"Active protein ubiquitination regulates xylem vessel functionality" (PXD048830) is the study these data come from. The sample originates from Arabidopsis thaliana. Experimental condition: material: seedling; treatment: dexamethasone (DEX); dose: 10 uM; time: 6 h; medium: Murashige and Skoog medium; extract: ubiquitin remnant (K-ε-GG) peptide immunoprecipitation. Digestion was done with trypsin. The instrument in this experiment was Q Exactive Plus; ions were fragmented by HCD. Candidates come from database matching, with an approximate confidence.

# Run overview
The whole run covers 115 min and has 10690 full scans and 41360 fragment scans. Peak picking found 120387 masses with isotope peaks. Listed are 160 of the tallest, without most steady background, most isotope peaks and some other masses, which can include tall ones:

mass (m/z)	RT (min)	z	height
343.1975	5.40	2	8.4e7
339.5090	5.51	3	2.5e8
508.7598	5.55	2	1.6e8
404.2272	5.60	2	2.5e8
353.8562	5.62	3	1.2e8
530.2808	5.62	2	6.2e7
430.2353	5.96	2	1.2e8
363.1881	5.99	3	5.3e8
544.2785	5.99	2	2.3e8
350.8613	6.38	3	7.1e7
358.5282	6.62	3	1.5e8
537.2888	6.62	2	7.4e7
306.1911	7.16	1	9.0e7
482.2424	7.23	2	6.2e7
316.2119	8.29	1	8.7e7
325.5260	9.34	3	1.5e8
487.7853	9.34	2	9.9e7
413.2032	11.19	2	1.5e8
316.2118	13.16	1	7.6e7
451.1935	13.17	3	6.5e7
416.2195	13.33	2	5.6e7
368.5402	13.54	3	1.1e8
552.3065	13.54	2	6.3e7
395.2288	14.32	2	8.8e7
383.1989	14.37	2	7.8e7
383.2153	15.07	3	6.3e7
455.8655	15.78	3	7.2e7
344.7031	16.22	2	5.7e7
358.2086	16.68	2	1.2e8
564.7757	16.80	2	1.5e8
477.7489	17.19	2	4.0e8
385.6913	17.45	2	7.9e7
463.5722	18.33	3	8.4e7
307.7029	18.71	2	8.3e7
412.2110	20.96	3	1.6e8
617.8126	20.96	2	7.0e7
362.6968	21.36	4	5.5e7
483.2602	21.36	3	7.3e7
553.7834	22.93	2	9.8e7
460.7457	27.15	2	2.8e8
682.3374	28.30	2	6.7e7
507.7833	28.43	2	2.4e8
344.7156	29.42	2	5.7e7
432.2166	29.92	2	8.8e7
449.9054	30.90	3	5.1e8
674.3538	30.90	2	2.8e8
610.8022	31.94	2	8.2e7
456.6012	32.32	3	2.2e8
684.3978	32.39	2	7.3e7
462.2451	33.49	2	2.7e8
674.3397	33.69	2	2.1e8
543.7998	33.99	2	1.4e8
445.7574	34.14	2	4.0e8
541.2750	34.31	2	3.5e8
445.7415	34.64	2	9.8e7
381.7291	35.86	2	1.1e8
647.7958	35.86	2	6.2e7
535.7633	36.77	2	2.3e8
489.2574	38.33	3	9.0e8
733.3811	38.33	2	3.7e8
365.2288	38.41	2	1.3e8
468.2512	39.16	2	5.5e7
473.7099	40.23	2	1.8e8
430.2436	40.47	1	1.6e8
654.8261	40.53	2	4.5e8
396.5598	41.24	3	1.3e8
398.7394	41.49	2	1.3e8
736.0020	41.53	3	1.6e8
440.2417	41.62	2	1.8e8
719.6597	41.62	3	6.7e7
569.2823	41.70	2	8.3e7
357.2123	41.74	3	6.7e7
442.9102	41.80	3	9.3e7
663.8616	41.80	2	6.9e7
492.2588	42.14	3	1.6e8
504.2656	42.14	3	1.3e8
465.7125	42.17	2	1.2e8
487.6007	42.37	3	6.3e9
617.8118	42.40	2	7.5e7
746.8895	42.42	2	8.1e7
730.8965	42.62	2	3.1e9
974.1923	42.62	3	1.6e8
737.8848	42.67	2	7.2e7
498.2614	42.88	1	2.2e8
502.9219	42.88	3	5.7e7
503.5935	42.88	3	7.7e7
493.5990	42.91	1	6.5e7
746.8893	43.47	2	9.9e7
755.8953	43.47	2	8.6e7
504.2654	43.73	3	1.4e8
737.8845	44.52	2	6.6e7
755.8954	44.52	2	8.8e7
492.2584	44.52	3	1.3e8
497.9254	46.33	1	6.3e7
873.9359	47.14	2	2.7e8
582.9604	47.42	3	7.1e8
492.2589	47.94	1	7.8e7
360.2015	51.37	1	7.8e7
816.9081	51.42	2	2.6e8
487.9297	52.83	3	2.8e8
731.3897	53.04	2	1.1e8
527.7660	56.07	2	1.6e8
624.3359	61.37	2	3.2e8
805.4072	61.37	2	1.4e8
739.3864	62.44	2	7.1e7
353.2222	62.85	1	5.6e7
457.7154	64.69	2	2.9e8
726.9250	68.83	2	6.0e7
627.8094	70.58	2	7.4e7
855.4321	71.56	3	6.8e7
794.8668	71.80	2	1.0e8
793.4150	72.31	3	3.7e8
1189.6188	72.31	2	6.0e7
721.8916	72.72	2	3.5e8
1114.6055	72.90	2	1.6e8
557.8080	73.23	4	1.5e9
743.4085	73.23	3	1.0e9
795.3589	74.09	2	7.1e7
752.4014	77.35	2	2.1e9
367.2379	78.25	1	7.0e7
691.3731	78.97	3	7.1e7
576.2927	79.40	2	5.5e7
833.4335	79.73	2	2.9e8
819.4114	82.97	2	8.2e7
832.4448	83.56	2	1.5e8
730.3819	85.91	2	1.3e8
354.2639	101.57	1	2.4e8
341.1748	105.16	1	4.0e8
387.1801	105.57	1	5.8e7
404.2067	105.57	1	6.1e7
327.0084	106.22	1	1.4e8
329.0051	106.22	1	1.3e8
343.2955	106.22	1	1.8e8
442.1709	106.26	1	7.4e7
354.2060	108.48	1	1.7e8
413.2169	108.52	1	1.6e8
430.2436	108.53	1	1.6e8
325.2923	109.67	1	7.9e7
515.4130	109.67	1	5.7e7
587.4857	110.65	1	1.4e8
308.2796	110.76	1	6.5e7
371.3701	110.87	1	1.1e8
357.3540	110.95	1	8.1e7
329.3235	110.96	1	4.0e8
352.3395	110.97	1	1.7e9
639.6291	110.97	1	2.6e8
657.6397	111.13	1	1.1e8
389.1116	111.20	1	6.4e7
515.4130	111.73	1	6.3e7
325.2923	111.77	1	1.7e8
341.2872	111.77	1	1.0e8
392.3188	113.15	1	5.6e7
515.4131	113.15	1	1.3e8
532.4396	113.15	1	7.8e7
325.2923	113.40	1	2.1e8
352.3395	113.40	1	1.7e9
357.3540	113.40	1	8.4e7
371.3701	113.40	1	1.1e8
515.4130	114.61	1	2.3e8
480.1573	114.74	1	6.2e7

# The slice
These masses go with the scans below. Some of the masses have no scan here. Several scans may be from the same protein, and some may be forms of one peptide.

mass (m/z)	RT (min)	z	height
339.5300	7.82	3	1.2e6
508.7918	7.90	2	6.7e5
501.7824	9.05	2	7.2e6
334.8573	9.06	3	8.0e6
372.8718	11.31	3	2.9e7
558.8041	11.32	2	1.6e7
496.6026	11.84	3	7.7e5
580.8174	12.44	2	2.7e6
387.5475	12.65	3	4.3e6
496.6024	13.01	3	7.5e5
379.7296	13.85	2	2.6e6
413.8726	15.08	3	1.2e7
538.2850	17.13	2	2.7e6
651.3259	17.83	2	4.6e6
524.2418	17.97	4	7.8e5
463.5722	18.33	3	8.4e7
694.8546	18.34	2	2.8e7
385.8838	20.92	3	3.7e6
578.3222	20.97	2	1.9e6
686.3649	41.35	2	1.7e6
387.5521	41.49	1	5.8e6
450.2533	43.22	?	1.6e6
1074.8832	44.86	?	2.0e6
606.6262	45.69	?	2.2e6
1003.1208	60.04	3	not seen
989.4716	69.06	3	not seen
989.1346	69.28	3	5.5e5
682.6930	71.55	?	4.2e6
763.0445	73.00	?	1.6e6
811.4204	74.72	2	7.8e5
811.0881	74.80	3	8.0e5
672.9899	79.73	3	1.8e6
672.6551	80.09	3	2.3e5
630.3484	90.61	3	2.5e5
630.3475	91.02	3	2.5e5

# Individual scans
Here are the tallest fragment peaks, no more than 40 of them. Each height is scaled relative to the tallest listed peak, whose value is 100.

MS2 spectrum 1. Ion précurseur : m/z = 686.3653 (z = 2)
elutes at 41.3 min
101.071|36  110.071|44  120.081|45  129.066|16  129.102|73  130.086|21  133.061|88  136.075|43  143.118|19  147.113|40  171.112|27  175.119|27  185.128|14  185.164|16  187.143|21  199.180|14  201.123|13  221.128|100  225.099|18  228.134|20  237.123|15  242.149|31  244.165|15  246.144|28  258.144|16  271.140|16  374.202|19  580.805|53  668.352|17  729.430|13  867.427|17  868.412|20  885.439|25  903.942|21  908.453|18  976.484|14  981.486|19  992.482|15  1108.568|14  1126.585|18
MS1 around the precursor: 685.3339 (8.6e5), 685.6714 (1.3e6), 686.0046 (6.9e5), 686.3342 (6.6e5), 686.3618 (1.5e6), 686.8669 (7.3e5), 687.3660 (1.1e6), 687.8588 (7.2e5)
Hits: {"QATK[GG]DAGVIAGLN": "fairly confident"}
Assignments: [(133.061, "y1"), (246.144, "y2"), (374.202, "y4"), (885.439, "b8"), (1126.585, "b11"), (228.134, "y2-H2O"), (867.427, "b8-H2O"), (868.412, "b8-NH3"), (1108.568, "b11-H2O"), (101.071, "a1"), (242.149, "int(IAG)")]

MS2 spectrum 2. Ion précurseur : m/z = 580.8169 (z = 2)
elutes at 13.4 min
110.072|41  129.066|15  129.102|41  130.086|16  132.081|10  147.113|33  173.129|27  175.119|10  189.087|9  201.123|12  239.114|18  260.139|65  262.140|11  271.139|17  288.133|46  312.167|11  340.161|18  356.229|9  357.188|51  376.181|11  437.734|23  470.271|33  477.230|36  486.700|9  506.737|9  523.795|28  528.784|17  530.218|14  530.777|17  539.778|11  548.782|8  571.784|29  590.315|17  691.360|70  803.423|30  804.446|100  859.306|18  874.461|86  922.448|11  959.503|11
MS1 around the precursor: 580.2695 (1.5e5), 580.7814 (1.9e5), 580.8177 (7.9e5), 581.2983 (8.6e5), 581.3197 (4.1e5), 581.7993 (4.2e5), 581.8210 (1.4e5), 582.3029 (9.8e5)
Hits: {"NK[GG]ITITNDK": "confident"}
Assignments: [(147.113, "y1"), (262.140, "y2"), (376.181, "y3"), (477.230, "y4"), (590.315, "y5"), (691.360, "y6"), (804.446, "y7"), (523.795, "y8^2"), (357.188, "b2"), (470.271, "b3"), (129.102, "y1-H2O"), (130.086, "y1-NH3"), (340.161, "b2-NH3"), (356.229, "int(K[GG]I)")]

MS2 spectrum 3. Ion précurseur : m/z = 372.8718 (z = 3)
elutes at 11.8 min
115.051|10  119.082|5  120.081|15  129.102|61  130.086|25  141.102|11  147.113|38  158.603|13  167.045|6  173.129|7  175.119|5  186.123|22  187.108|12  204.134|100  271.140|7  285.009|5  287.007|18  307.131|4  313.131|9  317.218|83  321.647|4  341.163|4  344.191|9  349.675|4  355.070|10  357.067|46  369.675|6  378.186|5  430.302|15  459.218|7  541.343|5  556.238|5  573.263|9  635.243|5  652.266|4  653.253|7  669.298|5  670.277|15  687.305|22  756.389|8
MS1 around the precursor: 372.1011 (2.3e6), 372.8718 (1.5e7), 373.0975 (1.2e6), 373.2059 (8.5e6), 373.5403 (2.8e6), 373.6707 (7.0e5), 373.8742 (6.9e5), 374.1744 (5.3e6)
Hits: {"TK[GG]DNNLLGK": "confident"}
Assignments: [(147.113, "y1"), (204.134, "y2"), (317.218, "y3"), (430.302, "y4"), (344.191, "b2"), (459.218, "b3"), (573.263, "b4"), (687.305, "b5"), (129.102, "y1-H2O"), (130.086, "y1-NH3"), (186.123, "y2-H2O"), (187.108, "y2-NH3"), (756.389, "y7-NH3"), (556.238, "b4-NH3"), (669.298, "b5-H2O"), (670.277, "b5-NH3")]

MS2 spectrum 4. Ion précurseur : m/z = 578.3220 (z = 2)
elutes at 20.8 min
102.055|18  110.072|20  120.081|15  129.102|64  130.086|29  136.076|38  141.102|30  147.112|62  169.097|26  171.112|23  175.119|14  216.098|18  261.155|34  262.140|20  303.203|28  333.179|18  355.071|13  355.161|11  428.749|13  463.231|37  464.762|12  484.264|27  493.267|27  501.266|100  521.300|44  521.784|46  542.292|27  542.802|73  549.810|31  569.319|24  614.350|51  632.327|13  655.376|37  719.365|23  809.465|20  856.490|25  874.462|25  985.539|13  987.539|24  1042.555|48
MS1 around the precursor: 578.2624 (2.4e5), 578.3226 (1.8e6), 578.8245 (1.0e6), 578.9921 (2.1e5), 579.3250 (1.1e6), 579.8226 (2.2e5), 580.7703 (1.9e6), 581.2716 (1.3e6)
Hits: {"IGEK[GG]LPAADK": "confident"}
Assignments: [(147.112, "y1"), (262.140, "y2"), (333.179, "y3"), (501.266, "y5"), (614.350, "y6"), (856.490, "y7"), (428.749, "y7^2"), (985.539, "y8"), (493.267, "y8^2"), (1042.555, "y9"), (521.784, "y9^2"), (171.112, "b2"), (542.292, "b4"), (655.376, "b5"), (129.102, "y1-H2O"), (130.086, "y1-NH3"), (484.264, "y8-H2O^2"), (569.319, "precursor-H2O^2"), (141.102, "int(PA-CO)"), (169.097, "int(PA)"), (355.161, "int(PAAD)"), (102.055, "immonium E")]

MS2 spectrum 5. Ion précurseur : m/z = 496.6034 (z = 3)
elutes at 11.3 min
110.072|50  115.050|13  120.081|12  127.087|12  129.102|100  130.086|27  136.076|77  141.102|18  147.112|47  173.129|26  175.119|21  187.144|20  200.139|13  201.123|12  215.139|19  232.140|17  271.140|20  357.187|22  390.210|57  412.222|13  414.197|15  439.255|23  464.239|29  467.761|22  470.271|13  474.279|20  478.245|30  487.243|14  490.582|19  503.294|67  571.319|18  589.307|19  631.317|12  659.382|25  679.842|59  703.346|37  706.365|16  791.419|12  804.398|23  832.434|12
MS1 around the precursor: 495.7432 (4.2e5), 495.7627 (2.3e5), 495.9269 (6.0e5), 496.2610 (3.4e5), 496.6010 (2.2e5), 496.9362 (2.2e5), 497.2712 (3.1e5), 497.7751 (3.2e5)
Compared with scan 2, this peptide measures about 327.17 Da heavier. Recurring here: scan 2's b2 and b3. Moved by the same mass: scan 2's y1 to 474.279 (y3 here), y2 to 589.307 (y4 here), y3 to 703.346 (y5 here), y4 to 804.398 (y6 here).
Hits: {"NK[GG]ITITNDK[GG]GR": "fairly confident"}
Assignments: [(175.119, "y1"), (232.140, "y2"), (474.279, "y3"), (589.307, "y4"), (703.346, "y5"), (804.398, "y6"), (357.187, "b2"), (470.271, "b3"), (571.319, "b4")]

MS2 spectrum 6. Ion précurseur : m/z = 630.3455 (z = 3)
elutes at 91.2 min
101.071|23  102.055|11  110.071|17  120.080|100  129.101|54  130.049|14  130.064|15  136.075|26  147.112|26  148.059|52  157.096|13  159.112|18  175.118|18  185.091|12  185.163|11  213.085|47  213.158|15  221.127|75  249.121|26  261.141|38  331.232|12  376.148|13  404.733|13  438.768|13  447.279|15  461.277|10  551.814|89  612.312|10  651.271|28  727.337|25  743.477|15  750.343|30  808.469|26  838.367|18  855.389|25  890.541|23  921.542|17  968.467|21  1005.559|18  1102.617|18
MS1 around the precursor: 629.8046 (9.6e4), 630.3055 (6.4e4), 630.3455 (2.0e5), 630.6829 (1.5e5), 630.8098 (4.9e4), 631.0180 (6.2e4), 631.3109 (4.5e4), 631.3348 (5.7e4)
Hits: {"IPK[GG]VQQLLQDFFNGK": "fairly confident"}
Assignments: [(147.112, "y1"), (612.312, "y5"), (727.337, "y6"), (855.389, "y7"), (968.467, "y8"), (808.469, "b6"), (404.733, "b6^2"), (921.542, "b7"), (461.277, "b7^2"), (129.101, "y1-H2O"), (838.367, "y7-NH3"), (101.071, "immonium Q"), (120.080, "immonium F")]
Probable second peptide in the scan: GVPDFWLIALK (2+, m/z 629.86): b2 157.096, y3 331.232, y6 743.477, y7 890.541, y9 1102.617

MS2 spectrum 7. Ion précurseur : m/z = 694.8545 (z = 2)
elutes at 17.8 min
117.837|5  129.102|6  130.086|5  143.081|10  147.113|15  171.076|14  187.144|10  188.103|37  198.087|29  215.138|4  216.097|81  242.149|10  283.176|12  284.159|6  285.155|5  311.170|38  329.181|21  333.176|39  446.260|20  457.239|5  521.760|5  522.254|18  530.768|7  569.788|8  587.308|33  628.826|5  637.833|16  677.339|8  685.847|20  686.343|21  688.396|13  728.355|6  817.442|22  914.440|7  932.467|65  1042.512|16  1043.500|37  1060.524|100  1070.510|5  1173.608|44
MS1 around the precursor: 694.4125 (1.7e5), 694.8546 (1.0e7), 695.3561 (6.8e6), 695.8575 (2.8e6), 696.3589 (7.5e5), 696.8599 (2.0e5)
Hits: {"NTIQDEK[GG]IGEK": "confident"}
Assignments: [(147.113, "y1"), (333.176, "y3"), (446.260, "y4"), (688.396, "y5"), (817.442, "y6"), (932.467, "y7"), (1060.524, "y8"), (530.768, "y8^2"), (1173.608, "y9"), (587.308, "y9^2"), (637.833, "y10^2"), (216.097, "b2"), (329.181, "b3"), (457.239, "b4"), (129.102, "y1-H2O"), (130.086, "y1-NH3"), (1042.512, "y8-H2O"), (1043.500, "y8-NH3"), (521.760, "y8-H2O^2"), (522.254, "y8-NH3^2"), (628.826, "y10-H2O^2"), (198.087, "b2-H2O"), (311.170, "b3-H2O"), (188.103, "a2"), (685.847, "precursor-H2O^2"), (686.343, "precursor-NH3^2"), (187.144, "int(TI-CO)"), (215.138, "int(TI)"), (242.149, "int(IQ)")]

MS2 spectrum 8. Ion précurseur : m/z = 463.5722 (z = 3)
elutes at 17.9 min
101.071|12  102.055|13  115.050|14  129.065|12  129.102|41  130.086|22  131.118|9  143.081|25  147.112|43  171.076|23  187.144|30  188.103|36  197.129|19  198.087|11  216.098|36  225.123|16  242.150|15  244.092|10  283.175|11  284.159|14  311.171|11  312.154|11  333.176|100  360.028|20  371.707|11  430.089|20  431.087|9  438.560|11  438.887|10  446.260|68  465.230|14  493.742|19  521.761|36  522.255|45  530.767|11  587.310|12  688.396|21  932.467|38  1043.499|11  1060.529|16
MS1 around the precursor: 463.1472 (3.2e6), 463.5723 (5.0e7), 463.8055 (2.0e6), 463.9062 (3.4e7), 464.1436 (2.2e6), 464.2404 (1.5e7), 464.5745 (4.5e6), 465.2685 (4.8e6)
Same neutral mass as scan 7, at another charge and at about the same time. Shared peaks include that scan's y1, y3, y4, y5, y7, y8, y8^2 and y9^2.
Hits: {"NTIQDEK[GG]IGEK": "confident"}
Assignments: [(147.112, "y1"), (333.176, "y3"), (446.260, "y4"), (688.396, "y5"), (932.467, "y7"), (1060.529, "y8"), (530.767, "y8^2"), (587.310, "y9^2"), (216.098, "b2"), (129.102, "y1-H2O"), (130.086, "y1-NH3"), (1043.499, "y8-NH3"), (521.761, "y8-H2O^2"), (522.255, "y8-NH3^2"), (198.087, "b2-H2O"), (311.171, "b3-H2O"), (312.154, "b3-NH3"), (188.103, "a2"), (242.150, "int(IQ)"), (244.092, "int(QD)"), (101.071, "immonium Q"), (102.055, "immonium E")]

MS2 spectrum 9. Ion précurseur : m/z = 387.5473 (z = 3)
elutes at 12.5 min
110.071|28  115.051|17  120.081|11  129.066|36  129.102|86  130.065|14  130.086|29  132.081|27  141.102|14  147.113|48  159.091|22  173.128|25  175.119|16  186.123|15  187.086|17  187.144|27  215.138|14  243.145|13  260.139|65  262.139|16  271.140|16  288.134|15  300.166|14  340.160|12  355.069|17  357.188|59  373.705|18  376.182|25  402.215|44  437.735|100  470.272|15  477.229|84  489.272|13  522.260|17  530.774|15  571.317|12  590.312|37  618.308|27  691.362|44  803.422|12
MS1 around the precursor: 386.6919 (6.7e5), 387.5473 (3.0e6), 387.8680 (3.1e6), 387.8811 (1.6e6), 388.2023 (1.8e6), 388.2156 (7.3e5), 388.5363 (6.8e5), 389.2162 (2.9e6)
Same neutral mass as scan 2, at another charge. Shared peaks include scan 2's b2, b3, y1, y2, y3, y4, y5 and y6.
Hits: {"NK[GG]ITITNDK": "confident"}
Assignments: [(147.113, "y1"), (262.139, "y2"), (376.182, "y3"), (477.229, "y4"), (590.312, "y5"), (691.362, "y6"), (357.188, "b2"), (470.272, "b3"), (571.317, "b4"), (129.102, "y1-H2O"), (130.086, "y1-NH3"), (340.160, "b2-NH3")]

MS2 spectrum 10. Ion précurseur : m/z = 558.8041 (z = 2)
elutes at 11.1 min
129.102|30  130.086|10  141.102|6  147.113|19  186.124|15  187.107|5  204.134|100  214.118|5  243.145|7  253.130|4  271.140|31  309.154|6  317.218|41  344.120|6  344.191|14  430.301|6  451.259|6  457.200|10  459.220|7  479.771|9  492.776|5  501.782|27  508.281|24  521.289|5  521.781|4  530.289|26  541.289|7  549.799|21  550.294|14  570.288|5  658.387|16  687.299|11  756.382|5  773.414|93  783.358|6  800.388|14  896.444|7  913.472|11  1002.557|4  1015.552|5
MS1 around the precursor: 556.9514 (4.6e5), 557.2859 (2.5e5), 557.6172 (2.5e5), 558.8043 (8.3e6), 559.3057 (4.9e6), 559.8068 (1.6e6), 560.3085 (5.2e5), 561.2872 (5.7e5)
The same neutral mass as scan 3, in a different charge state. Shared peaks include scan 3's b2, b3, b5, y1, y2, y3 and y4.
Hits: {"TK[GG]DNNLLGK": "confident"}
Assignments: [(147.113, "y1"), (204.134, "y2"), (317.218, "y3"), (430.301, "y4"), (658.387, "y6"), (773.414, "y7"), (1015.552, "y8"), (508.281, "y8^2"), (344.191, "b2"), (459.220, "b3"), (687.299, "b5"), (800.388, "b6"), (913.472, "b7"), (129.102, "y1-H2O"), (130.086, "y1-NH3"), (186.124, "y2-H2O"), (187.107, "y2-NH3"), (756.382, "y7-NH3"), (783.358, "b6-NH3"), (896.444, "b7-NH3"), (549.799, "precursor-H2O^2"), (550.294, "precursor-NH3^2"), (344.120, "int(DNN)"), (457.200, "int(DNNL)")]

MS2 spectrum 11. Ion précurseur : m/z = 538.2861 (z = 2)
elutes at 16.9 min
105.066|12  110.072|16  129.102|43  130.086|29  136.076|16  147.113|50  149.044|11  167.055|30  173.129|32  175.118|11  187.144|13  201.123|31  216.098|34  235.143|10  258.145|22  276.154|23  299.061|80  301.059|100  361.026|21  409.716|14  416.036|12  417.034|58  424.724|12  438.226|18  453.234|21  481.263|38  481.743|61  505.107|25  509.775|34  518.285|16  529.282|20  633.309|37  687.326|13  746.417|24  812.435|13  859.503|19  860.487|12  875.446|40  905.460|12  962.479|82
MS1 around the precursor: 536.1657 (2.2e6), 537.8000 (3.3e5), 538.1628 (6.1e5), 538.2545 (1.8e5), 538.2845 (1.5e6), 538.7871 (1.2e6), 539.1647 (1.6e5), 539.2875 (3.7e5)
Hits: {"LSK[GG]DEIEK": "confident"}
Assignments: [(147.113, "y1"), (276.154, "y2"), (518.285, "y4"), (633.309, "y5"), (875.446, "y6"), (438.226, "y6^2"), (962.479, "y7"), (481.743, "y7^2"), (201.123, "b2"), (687.326, "b5"), (129.102, "y1-H2O"), (130.086, "y1-NH3"), (258.145, "y2-H2O"), (173.129, "a2"), (529.282, "precursor-H2O^2")]

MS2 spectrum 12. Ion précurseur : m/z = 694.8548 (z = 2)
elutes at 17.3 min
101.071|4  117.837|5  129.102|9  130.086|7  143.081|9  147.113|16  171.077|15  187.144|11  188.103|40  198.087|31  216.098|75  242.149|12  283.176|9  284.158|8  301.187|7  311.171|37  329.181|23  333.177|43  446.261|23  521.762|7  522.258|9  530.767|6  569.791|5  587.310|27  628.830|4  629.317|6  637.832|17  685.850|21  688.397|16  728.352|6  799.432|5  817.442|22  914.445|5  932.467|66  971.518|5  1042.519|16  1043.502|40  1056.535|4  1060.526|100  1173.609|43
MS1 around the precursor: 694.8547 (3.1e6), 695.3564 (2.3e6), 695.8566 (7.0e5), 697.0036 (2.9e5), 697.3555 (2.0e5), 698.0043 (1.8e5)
The same neutral mass as scan 8, at another charge. Recurring here: scan 8's y1, y3, y4, y5, y7, y8, y8^2 and y9^2.
Hits: {"NTIQDEK[GG]IGEK": "confident"}
Assignments: [(147.113, "y1"), (333.177, "y3"), (446.261, "y4"), (688.397, "y5"), (817.442, "y6"), (932.467, "y7"), (1060.526, "y8"), (530.767, "y8^2"), (1173.609, "y9"), (587.310, "y9^2"), (637.832, "y10^2"), (216.098, "b2"), (329.181, "b3"), (1056.535, "b8"), (129.102, "y1-H2O"), (130.086, "y1-NH3"), (799.432, "y6-H2O"), (1042.519, "y8-H2O"), (1043.502, "y8-NH3"), (521.762, "y8-H2O^2"), (522.258, "y8-NH3^2"), (628.830, "y10-H2O^2"), (629.317, "y10-NH3^2"), (198.087, "b2-H2O"), (311.171, "b3-H2O"), (188.103, "a2"), (301.187, "a3"), (685.850, "precursor-H2O^2"), (242.149, "int(IQ)"), (101.071, "immonium Q")]

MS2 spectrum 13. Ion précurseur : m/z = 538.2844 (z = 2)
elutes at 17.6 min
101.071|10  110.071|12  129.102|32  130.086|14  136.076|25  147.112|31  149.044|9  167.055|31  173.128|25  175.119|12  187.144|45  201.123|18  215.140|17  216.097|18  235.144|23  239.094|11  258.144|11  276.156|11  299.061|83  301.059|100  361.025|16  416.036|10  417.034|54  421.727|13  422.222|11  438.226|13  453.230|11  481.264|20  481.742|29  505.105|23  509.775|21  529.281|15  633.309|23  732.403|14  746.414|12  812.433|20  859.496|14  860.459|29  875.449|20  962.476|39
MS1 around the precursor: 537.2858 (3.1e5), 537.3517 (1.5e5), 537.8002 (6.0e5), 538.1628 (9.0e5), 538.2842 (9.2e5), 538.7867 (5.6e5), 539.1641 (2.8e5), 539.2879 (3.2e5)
The same precursor as scan 11. Shared peaks include that scan's b2, y1, y2, y5, y6, y6^2, y7 and y7^2.
Hits: {"LSK[GG]DEIEK": "confident"}
Assignments: [(147.112, "y1"), (276.156, "y2"), (633.309, "y5"), (875.449, "y6"), (438.226, "y6^2"), (962.476, "y7"), (481.742, "y7^2"), (201.123, "b2"), (129.102, "y1-H2O"), (130.086, "y1-NH3"), (258.144, "y2-H2O"), (173.128, "a2"), (529.281, "precursor-H2O^2")]

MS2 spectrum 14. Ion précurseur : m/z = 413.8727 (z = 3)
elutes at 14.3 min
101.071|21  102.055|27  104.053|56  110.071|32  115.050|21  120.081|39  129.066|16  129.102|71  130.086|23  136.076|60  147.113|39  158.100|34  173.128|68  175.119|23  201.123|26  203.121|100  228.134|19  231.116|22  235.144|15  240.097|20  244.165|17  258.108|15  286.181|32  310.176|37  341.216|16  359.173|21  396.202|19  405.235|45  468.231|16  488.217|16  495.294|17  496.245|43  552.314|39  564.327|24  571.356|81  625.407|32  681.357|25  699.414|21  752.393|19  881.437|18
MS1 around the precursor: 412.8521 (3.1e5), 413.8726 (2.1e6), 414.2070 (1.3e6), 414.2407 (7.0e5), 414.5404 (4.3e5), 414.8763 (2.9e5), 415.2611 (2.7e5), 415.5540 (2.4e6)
Hits: {"MVQEAEK[GG]YK": "confident"}
Assignments: [(147.113, "y1"), (310.176, "y2"), (552.314, "y3"), (681.357, "y4"), (752.393, "y5"), (881.437, "y6"), (231.116, "b2"), (359.173, "b3"), (488.217, "b4"), (129.102, "y1-H2O"), (130.086, "y1-NH3"), (496.245, "y7-H2O^2"), (203.121, "a2"), (228.134, "int(VQ)"), (240.097, "int(QE-H2O)"), (258.108, "int(QE)"), (101.071, "immonium Q"), (102.055, "immonium E"), (104.053, "immonium M"), (136.076, "immonium Y")]

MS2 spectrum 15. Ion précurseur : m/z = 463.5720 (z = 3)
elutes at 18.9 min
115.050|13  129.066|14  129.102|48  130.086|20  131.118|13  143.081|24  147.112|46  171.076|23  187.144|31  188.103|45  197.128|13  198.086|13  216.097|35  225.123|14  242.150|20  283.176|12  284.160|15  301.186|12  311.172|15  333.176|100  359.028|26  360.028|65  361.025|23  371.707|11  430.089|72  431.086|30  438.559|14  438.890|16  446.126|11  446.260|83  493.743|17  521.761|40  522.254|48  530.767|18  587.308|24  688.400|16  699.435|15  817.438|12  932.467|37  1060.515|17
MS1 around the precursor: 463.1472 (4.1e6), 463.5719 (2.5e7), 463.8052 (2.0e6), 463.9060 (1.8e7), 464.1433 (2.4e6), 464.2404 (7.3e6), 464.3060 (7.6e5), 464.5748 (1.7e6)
The same neutral mass as scan 7, at another charge. The peaks in common include scan 7's y3, y4, y5, y6, y7, y8, y8^2 and y9^2.
Hits: {"NTIQDEK[GG]IGEK": "confident"}
Assignments: [(147.112, "y1"), (333.176, "y3"), (446.260, "y4"), (688.400, "y5"), (817.438, "y6"), (932.467, "y7"), (1060.515, "y8"), (530.767, "y8^2"), (587.308, "y9^2"), (216.097, "b2"), (129.102, "y1-H2O"), (130.086, "y1-NH3"), (521.761, "y8-H2O^2"), (522.254, "y8-NH3^2"), (198.086, "b2-H2O"), (311.172, "b3-H2O"), (188.103, "a2"), (301.186, "a3"), (242.150, "int(IQ)")]

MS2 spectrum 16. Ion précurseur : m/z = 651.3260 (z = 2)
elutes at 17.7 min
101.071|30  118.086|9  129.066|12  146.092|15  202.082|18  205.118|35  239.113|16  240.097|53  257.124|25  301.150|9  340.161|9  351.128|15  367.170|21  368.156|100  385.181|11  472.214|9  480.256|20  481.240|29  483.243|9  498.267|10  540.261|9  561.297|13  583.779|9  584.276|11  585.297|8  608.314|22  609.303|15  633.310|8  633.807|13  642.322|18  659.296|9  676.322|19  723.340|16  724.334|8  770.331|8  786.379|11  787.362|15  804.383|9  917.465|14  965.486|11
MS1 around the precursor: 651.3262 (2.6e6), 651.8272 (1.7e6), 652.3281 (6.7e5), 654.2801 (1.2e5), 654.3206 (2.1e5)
Hits: {"QQQLQDK[GG]NSV": "confident"}
Assignments: [(118.086, "y1"), (205.118, "y2"), (561.297, "y4"), (676.322, "y5"), (804.383, "y6"), (917.465, "y7"), (257.124, "b2"), (385.181, "b3"), (498.267, "b4"), (301.150, "y3-H2O"), (659.296, "y5-NH3"), (786.379, "y6-H2O"), (787.362, "y6-NH3"), (239.113, "b2-H2O"), (240.097, "b2-NH3"), (367.170, "b3-H2O"), (368.156, "b3-NH3"), (480.256, "b4-H2O"), (481.240, "b4-NH3"), (608.314, "b5-H2O"), (609.303, "b5-NH3"), (723.340, "b6-H2O"), (965.486, "b7-H2O"), (483.243, "b7-H2O^2"), (540.261, "b8-H2O^2"), (583.779, "b9-H2O^2"), (584.276, "b9-NH3^2"), (101.071, "a1"), (642.322, "precursor-H2O^2"), (202.082, "int(NS)"), (472.214, "int(DK[GG]N)")]

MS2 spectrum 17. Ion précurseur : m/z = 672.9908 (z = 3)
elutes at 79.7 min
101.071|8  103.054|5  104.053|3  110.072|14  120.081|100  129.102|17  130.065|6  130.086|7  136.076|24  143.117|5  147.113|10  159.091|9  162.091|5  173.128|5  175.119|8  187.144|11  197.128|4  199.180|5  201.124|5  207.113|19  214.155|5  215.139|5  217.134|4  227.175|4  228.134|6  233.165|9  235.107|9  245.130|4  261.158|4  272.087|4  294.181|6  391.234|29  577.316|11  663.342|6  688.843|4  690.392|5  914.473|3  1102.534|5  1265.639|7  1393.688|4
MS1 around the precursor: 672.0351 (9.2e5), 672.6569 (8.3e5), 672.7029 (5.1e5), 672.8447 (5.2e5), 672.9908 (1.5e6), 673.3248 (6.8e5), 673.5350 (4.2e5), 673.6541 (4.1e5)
Hits: {"FSDSSVQSDMK[GG]LWPFK with an M+1 precursor": "confident"}
Assignments: [(147.113, "y1"), (294.181, "y2"), (391.234, "y3"), (577.316, "y4"), (690.392, "y5"), (1265.639, "y9"), (1393.688, "y10"), (235.107, "b2"), (129.102, "y1-H2O"), (130.086, "y1-NH3"), (688.843, "y10-NH3^2"), (207.113, "a2"), (217.134, "int(PF-CO)"), (228.134, "int(VQ)"), (245.130, "int(PF)"), (101.071, "immonium Q"), (104.053, "immonium M"), (120.081, "immonium F"), (159.091, "immonium W")]

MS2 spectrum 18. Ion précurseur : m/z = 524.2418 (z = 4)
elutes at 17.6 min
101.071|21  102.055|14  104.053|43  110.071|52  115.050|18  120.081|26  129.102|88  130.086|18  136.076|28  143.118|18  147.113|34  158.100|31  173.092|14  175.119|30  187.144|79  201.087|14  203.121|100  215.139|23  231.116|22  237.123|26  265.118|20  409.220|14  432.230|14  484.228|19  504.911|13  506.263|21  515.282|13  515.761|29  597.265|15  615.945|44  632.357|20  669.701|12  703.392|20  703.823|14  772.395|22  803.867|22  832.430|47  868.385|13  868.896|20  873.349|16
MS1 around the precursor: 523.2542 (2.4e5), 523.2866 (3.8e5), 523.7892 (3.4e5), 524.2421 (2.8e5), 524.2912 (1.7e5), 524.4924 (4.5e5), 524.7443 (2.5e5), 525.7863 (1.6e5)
Hits: {"MVQEAEK[GG]YKSEDEEHK": "leaning", "MVQEAEKYK[GG]SEDEEHK": "doubtful"}
Same sequence; the site is what is uncertain.
Assignments, assuming the first: [(147.113, "y1"), (873.349, "y7"), (703.823, "y10^2"), (803.867, "y12^2"), (868.385, "y13^2"), (231.116, "b2"), (129.102, "y1-H2O"), (130.086, "y1-NH3"), (203.121, "a2"), (101.071, "immonium Q"), (102.055, "immonium E"), (104.053, "immonium M"), (110.071, "immonium H"), (136.076, "immonium Y")]

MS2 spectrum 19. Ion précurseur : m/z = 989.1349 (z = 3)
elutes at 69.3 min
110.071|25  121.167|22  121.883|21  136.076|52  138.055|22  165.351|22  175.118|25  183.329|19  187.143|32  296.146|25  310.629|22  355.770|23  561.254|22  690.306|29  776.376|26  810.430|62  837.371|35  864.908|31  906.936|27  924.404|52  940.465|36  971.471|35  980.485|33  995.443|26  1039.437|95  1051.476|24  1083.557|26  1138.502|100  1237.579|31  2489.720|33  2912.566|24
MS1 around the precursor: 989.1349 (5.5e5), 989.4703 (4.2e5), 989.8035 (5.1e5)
Hits: {"K[GG]PLEVEPSTTTTNTDVVDSFEEEQR": "fairly confident"}
Assignments: [(175.118, "y1"), (561.254, "y4"), (690.306, "y5"), (837.371, "y6"), (924.404, "y7"), (1039.437, "y8"), (1138.502, "y9"), (1237.579, "y10"), (810.430, "b6"), (864.908, "b15^2")]

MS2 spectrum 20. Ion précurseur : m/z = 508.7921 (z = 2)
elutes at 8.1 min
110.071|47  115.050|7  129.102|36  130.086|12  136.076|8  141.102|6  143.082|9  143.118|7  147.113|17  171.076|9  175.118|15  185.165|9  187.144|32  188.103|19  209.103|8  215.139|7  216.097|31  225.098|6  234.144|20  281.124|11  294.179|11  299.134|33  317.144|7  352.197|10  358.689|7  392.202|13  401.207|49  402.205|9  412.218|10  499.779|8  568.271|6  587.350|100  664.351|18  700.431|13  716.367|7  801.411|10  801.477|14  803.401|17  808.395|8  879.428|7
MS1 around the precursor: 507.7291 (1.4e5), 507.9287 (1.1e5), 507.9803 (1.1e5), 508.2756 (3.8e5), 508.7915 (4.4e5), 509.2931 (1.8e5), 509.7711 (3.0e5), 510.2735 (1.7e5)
Hits: {"NTTIPTK[GG]K": "confident"}
Assignments: [(147.113, "y1"), (587.350, "y4"), (294.179, "y4^2"), (700.431, "y5"), (801.477, "y6"), (216.097, "b2"), (317.144, "b3"), (129.102, "y1-H2O"), (130.086, "y1-NH3"), (299.134, "b3-H2O"), (412.218, "b4-H2O"), (188.103, "a2"), (499.779, "precursor-H2O^2"), (187.144, "int(TI-CO)"), (215.139, "int(TI)")]

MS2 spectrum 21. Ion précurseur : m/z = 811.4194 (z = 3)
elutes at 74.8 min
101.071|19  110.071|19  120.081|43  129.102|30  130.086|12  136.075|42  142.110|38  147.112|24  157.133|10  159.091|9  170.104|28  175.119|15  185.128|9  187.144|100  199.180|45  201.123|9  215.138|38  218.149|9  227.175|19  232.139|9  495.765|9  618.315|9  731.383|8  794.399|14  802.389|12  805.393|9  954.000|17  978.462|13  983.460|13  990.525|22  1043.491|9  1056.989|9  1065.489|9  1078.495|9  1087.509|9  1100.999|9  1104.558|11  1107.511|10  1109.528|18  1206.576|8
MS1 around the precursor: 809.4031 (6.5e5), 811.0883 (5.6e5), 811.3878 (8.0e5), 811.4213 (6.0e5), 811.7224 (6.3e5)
Hits: {"LIGDAAK[GG]NQVAMNPVNTVFDAK with an M+2 precursor": "leaning", "LIGDAAK[GG]N[Deamidated]QVAMNPVNTVFDAK with an M+1 precursor": "doubtful"}
Deamidation and a 13C precursor both add about 1 Da.
Assignments, assuming the first: [(147.112, "y1"), (218.149, "y2"), (794.399, "y7"), (990.525, "y9"), (495.765, "y9^2"), (1104.558, "y10"), (227.175, "b2"), (129.102, "y1-H2O"), (130.086, "y1-NH3"), (201.123, "y2-NH3"), (199.180, "a2"), (101.071, "immonium Q"), (120.081, "immonium F")]

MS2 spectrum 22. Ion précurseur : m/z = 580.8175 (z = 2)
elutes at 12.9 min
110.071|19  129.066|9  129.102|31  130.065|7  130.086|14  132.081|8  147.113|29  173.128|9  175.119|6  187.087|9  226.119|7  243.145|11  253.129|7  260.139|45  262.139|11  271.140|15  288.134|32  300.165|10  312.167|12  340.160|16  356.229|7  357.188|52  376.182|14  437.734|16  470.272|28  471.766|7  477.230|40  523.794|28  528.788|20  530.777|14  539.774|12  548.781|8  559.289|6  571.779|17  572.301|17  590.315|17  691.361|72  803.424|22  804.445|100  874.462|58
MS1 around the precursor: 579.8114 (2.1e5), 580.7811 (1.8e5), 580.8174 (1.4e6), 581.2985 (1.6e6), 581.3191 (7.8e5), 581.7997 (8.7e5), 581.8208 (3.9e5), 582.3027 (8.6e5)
The same neutral mass as scan 9, in a different charge state and at about the same time. Recurring here: that scan's b2, b3, y1, y2, y3, y4, y5 and y6.
Hits: {"NK[GG]ITITNDK": "confident"}
Assignments: [(147.113, "y1"), (262.139, "y2"), (376.182, "y3"), (477.230, "y4"), (590.315, "y5"), (691.361, "y6"), (804.445, "y7"), (523.794, "y8^2"), (357.188, "b2"), (470.272, "b3"), (129.102, "y1-H2O"), (130.086, "y1-NH3"), (340.160, "b2-NH3"), (572.301, "precursor-NH3^2"), (356.229, "int(K[GG]I)")]

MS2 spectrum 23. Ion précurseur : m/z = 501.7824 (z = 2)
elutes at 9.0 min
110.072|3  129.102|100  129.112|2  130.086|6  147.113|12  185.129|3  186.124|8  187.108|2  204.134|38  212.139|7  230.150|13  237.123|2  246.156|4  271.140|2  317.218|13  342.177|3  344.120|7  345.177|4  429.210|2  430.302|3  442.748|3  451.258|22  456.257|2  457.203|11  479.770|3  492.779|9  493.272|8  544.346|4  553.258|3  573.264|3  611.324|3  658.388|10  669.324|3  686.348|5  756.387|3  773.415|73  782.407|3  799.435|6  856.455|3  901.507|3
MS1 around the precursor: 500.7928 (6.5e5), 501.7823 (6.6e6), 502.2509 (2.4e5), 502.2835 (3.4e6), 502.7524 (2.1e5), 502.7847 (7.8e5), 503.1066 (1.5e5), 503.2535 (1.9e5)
Against scan 3, the neutral mass is about 114.04 Da lighter. Recurring here: that scan's y1, y2, y3 and y4. Moved by the same mass: scan 3's b2 to 230.150, b3 to 345.177, b5 to 573.264.
Hits: {"TKDNNLLGK": "confident"}
Assignments: [(147.113, "y1"), (204.134, "y2"), (317.218, "y3"), (430.302, "y4"), (544.346, "y5"), (658.388, "y6"), (773.415, "y7"), (901.507, "y8"), (451.258, "y8^2"), (230.150, "b2"), (345.177, "b3"), (573.264, "b5"), (686.348, "b6"), (799.435, "b7"), (856.455, "b8"), (129.102, "y1-H2O"), (130.086, "y1-NH3"), (186.124, "y2-H2O"), (187.108, "y2-NH3"), (756.387, "y7-NH3"), (442.748, "y8-NH3^2"), (212.139, "b2-H2O"), (669.324, "b6-NH3"), (782.407, "b7-NH3"), (492.779, "precursor-H2O^2"), (493.272, "precursor-NH3^2"), (342.177, "int(NNL)"), (344.120, "int(DNN)"), (457.203, "int(DNNL)")]

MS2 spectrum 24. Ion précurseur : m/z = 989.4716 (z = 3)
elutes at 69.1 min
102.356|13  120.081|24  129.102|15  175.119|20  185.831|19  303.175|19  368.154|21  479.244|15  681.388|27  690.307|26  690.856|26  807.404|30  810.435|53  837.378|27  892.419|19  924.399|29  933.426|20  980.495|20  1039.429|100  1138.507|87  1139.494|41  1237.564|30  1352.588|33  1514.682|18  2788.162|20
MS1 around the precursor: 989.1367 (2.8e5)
Hits: {"K[GG]PLEVEPSTTTTNTDVVDSFEEEQR with an M+1 precursor": "fairly confident"}
Assignments: [(175.119, "y1"), (303.175, "y2"), (690.307, "y5"), (837.378, "y6"), (924.399, "y7"), (1039.429, "y8"), (1138.507, "y9"), (1237.564, "y10"), (1352.588, "y11"), (681.388, "b5"), (810.435, "b6"), (807.404, "b14^2"), (690.856, "b12-H2O^2"), (120.081, "immonium F")]

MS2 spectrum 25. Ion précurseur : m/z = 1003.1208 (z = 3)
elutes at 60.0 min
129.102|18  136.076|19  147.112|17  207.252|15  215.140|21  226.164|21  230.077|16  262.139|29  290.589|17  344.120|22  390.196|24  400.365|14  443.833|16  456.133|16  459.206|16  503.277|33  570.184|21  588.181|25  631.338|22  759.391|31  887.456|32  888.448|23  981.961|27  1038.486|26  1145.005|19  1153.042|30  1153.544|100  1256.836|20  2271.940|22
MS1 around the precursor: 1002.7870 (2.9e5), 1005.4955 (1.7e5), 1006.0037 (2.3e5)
Hits: {"GGNDEDITEIETNEEETK[GG]QQQLQDK with an M+2 precursor": "leaning", "GGNDEDITEIETN[Deamidated]EEETK[GG]QQQLQDK with an M+1 precursor": "doubtful"}
Deamidation and a 13C precursor both add about 1 Da.
Assignments, assuming the first: [(147.112, "y1"), (262.139, "y2"), (390.196, "y3"), (503.277, "y4"), (631.338, "y5"), (759.391, "y6"), (887.456, "y7"), (1153.042, "y18^2"), (344.120, "b4"), (588.181, "b6"), (129.102, "y1-H2O"), (456.133, "b5-NH3"), (570.184, "b6-H2O"), (215.140, "int(IT)"), (230.077, "int(ND)"), (459.206, "int(EDIT)"), (1153.544, "y18^2+i")]

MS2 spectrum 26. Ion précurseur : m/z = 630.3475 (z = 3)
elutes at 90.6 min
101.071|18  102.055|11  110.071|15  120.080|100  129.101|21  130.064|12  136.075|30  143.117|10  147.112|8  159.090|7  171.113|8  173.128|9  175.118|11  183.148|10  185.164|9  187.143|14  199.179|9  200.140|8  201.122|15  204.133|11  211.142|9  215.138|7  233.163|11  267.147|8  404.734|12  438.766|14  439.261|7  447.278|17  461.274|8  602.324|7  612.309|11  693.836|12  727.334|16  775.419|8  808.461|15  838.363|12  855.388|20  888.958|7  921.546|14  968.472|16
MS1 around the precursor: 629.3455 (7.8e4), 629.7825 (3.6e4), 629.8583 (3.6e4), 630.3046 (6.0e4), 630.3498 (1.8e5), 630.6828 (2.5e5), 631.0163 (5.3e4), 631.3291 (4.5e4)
The same precursor as scan 6. Recurring here: that scan's b6^2, b7, b7^2, y1, y5, y6, y7 and y8.
Hits: {"IPK[GG]VQQLLQDFFNGK": "confident"}
Assignments: [(147.112, "y1"), (204.133, "y2"), (612.309, "y5"), (727.334, "y6"), (855.388, "y7"), (968.472, "y8"), (211.142, "b2"), (808.461, "b6"), (404.734, "b6^2"), (921.546, "b7"), (461.274, "b7^2"), (129.101, "y1-H2O"), (838.363, "y7-NH3"), (183.148, "a2"), (439.261, "int(PK[GG]V)"), (101.071, "immonium Q"), (120.080, "immonium F")]

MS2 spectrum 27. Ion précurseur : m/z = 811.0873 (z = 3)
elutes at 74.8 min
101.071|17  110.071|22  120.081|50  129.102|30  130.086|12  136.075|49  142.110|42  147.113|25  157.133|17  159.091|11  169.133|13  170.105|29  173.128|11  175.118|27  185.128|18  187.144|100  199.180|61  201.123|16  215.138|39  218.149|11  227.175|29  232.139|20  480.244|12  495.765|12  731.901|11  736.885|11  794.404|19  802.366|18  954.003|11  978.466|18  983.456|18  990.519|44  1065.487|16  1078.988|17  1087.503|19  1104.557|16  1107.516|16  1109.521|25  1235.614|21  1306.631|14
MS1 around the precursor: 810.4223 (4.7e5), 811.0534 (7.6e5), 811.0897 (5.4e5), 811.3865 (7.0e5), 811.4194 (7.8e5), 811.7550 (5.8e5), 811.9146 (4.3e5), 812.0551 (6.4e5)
Hits: {"LIGDAAK[GG]NQVAMNPVNTVFDAK with an M+1 precursor": "fairly confident"}
Assignments: [(147.113, "y1"), (218.149, "y2"), (480.244, "y4"), (794.404, "y7"), (990.519, "y9"), (495.765, "y9^2"), (1104.557, "y10"), (1235.614, "y11"), (1306.631, "y12"), (227.175, "b2"), (129.102, "y1-H2O"), (130.086, "y1-NH3"), (201.123, "y2-NH3"), (199.180, "a2"), (101.071, "immonium Q"), (120.081, "immonium F")]

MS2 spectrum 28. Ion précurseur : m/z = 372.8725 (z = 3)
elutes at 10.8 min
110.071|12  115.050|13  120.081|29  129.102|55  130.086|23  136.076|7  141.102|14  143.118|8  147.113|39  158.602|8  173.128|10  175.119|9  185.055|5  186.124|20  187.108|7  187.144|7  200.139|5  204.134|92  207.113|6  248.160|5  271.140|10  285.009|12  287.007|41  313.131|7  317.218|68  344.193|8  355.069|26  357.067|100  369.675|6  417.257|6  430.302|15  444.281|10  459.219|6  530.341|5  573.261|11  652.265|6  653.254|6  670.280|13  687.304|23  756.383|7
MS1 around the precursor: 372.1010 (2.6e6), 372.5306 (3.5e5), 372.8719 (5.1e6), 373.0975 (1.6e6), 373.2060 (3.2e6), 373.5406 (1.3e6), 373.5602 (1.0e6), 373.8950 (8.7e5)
The same neutral mass as scan 10, at another charge and at about the same time. Recurring here: that scan's b2, b3, b5, y1, y2, y3 and y4.
Hits: {"TK[GG]DNNLLGK": "confident"}
Assignments: [(147.113, "y1"), (204.134, "y2"), (317.218, "y3"), (430.302, "y4"), (344.193, "b2"), (459.219, "b3"), (573.261, "b4"), (687.304, "b5"), (129.102, "y1-H2O"), (130.086, "y1-NH3"), (186.124, "y2-H2O"), (187.108, "y2-NH3"), (756.383, "y7-NH3"), (670.280, "b5-NH3")]

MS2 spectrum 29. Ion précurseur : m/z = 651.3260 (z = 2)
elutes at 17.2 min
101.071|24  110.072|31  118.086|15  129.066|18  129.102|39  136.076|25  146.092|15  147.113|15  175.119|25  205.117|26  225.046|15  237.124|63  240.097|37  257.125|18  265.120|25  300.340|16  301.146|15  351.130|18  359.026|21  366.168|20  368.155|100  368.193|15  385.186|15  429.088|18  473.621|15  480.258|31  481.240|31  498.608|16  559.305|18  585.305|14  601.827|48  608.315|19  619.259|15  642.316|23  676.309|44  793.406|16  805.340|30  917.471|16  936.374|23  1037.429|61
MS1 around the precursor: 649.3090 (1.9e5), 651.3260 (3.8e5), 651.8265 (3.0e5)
The same precursor as scan 16. The peaks in common include that scan's b2, b3, y1, y2 and y7.
Hits: {"QQQLQDK[GG]NSV": "fairly confident"}
Assignments: [(118.086, "y1"), (205.117, "y2"), (917.471, "y7"), (257.125, "b2"), (385.186, "b3"), (240.097, "b2-NH3"), (368.155, "b3-NH3"), (480.258, "b4-H2O"), (481.240, "b4-NH3"), (608.315, "b5-H2O"), (101.071, "a1"), (642.316, "precursor-H2O^2")]

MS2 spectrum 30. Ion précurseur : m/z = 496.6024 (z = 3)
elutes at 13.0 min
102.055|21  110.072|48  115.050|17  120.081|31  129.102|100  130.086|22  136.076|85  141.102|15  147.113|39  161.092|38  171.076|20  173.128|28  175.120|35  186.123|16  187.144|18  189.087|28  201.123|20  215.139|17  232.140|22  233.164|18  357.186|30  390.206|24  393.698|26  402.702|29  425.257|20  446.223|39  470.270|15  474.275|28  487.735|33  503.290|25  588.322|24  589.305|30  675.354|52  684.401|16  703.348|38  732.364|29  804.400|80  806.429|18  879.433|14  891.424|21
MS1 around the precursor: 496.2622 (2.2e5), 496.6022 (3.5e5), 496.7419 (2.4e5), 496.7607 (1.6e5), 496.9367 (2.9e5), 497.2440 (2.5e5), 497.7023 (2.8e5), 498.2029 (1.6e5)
The same precursor as scan 5, but 2 min later. Shared peaks include scan 5's b2, b3, y1, y2, y3, y4, y5 and y6.
Hits: {"NK[GG]ITITNDK[GG]GR": "fairly confident"}
Assignments: [(175.120, "y1"), (232.140, "y2"), (474.275, "y3"), (589.305, "y4"), (703.348, "y5"), (804.400, "y6"), (402.702, "y6^2"), (357.186, "b2"), (470.270, "b3"), (684.401, "b5"), (393.698, "y6-H2O^2")]

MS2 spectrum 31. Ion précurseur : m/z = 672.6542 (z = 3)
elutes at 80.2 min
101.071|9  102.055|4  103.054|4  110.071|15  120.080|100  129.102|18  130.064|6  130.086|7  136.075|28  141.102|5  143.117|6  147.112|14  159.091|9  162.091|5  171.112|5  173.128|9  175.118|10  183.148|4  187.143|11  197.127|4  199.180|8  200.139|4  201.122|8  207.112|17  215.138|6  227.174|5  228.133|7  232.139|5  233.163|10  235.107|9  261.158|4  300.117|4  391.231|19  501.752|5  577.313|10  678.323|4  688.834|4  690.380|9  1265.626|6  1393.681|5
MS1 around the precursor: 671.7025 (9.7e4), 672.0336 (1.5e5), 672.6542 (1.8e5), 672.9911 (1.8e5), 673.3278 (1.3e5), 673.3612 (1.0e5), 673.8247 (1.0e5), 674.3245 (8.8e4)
Hits: {"FSDSSVQSDMK[GG]LWPFK": "fairly confident"}
Assignments: [(147.112, "y1"), (391.231, "y3"), (577.313, "y4"), (1265.626, "y9"), (1393.681, "y10"), (235.107, "b2"), (129.102, "y1-H2O"), (130.086, "y1-NH3"), (688.834, "y10-NH3^2"), (207.112, "a2"), (200.139, "int(VQ-CO)"), (228.133, "int(VQ)"), (101.071, "immonium Q"), (120.080, "immonium F"), (159.091, "immonium W")]

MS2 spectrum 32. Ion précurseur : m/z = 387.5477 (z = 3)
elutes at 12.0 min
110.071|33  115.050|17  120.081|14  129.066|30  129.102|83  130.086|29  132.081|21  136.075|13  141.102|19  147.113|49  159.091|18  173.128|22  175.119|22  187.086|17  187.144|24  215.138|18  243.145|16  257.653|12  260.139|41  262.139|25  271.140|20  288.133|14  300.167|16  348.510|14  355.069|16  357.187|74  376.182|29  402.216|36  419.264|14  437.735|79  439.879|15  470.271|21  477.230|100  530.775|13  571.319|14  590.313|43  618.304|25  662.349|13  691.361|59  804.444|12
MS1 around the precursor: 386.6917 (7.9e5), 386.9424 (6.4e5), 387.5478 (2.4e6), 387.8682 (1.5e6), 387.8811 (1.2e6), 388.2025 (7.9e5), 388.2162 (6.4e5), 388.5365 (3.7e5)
Same neutral mass as scan 22, at another charge. Recurring here: scan 22's b3, y1, y2, y3, y4, y5, y6 and y7.
Hits: {"NK[GG]ITITNDK": "confident"}
Assignments: [(147.113, "y1"), (262.139, "y2"), (376.182, "y3"), (477.230, "y4"), (590.313, "y5"), (691.361, "y6"), (804.444, "y7"), (357.187, "b2"), (470.271, "b3"), (571.319, "b4"), (129.102, "y1-H2O"), (130.086, "y1-NH3")]

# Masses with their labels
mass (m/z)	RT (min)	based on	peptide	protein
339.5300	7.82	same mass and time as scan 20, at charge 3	NTTIPTK[GG]K	HSP70-1 (or a close relative)
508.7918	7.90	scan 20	NTTIPTK[GG]K	HSP70-1 (or a close relative)
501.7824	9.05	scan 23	TKDNNLLGK	HSP70-1 (or a close relative)
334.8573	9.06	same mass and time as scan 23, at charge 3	TKDNNLLGK	HSP70-1 (or a close relative)
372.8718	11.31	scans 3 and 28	TK[GG]DNNLLGK	HSP70-1 (or a close relative)
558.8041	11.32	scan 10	TK[GG]DNNLLGK	HSP70-1 (or a close relative)
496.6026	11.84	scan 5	NK[GG]ITITNDK[GG]GR	HSP70-1 (or a close relative)
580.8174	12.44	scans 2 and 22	NK[GG]ITITNDK	HSP70-1 (or a close relative)
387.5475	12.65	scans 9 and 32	NK[GG]ITITNDK	HSP70-1 (or a close relative)
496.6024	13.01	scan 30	NK[GG]ITITNDK[GG]GR	HSP70-1 (or a close relative)
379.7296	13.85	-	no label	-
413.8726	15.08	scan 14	MVQEAEK[GG]YK	HSP70-1 (or a close relative)
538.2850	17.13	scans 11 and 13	LSK[GG]DEIEK	HSP70-1 (or a close relative)
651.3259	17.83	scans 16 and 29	QQQLQDK[GG]NSV	NPF2.10
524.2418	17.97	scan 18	MVQEAEK[GG]YKSEDEEHK (site uncertain)	HSP70-1 (or a close relative)
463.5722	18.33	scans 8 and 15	NTIQDEK[GG]IGEK	HSP70-1
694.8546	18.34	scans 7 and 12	NTIQDEK[GG]IGEK	HSP70-1
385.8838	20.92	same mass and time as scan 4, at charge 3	IGEK[GG]LPAADK	HSP70-1 (or a close relative)
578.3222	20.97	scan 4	IGEK[GG]LPAADK	HSP70-1 (or a close relative)
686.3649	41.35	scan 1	QATK[GG]DAGVIAGLN	HSP70-1 (or a close relative)
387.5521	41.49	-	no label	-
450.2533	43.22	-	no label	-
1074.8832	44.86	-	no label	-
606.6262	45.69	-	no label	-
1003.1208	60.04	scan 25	GGNDEDITEIETNEEETK[GG]QQQLQDK with an M+2 precursor (uncertain)	NPF2.10
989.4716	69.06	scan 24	K[GG]PLEVEPSTTTTNTDVVDSFEEEQR with an M+1 precursor	NPF2.10
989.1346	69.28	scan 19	K[GG]PLEVEPSTTTTNTDVVDSFEEEQR	NPF2.10
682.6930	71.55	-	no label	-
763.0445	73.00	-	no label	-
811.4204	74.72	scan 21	LIGDAAK[GG]NQVAMNPVNTVFDAK with an M+2 precursor (uncertain)	HSP70-1 (or a close relative)
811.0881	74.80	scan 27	LIGDAAK[GG]NQVAMNPVNTVFDAK with an M+1 precursor	HSP70-1 (or a close relative)
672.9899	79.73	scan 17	FSDSSVQSDMK[GG]LWPFK with an M+1 precursor	HSP70-1
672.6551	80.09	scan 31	FSDSSVQSDMK[GG]LWPFK	HSP70-1
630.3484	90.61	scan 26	IPK[GG]VQQLLQDFFNGK	HSP70-1 (or a close relative)
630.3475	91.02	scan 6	IPK[GG]VQQLLQDFFNGK	HSP70-1 (or a close relative)

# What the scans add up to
- Scans 1, 2, 3, 4, 5, 6, 7, 8, 9, 10, 11, 12, 13, 14, 15, 17, 18, 20, 21, 22, 23, 26, 27, 28, 30, 31 and 32: 13 peptides of Heat shock 70 kDa protein 1 (HSP70-1, P22953). These scans cover residues 53-74, 81-96, 160-172, 349-363, 423-430, 456-464, 505-539 and 557-573 of its 651 residues. 11 of the peptides could also come from a close relative.
- Scans 16, 19, 24, 25 and 29: 3 peptides of Protein NRT1/ PTR FAMILY 2.10 (NPF2.10, Q944G5). These scans cover residues 34-58 and 609-636 of its 636 residues.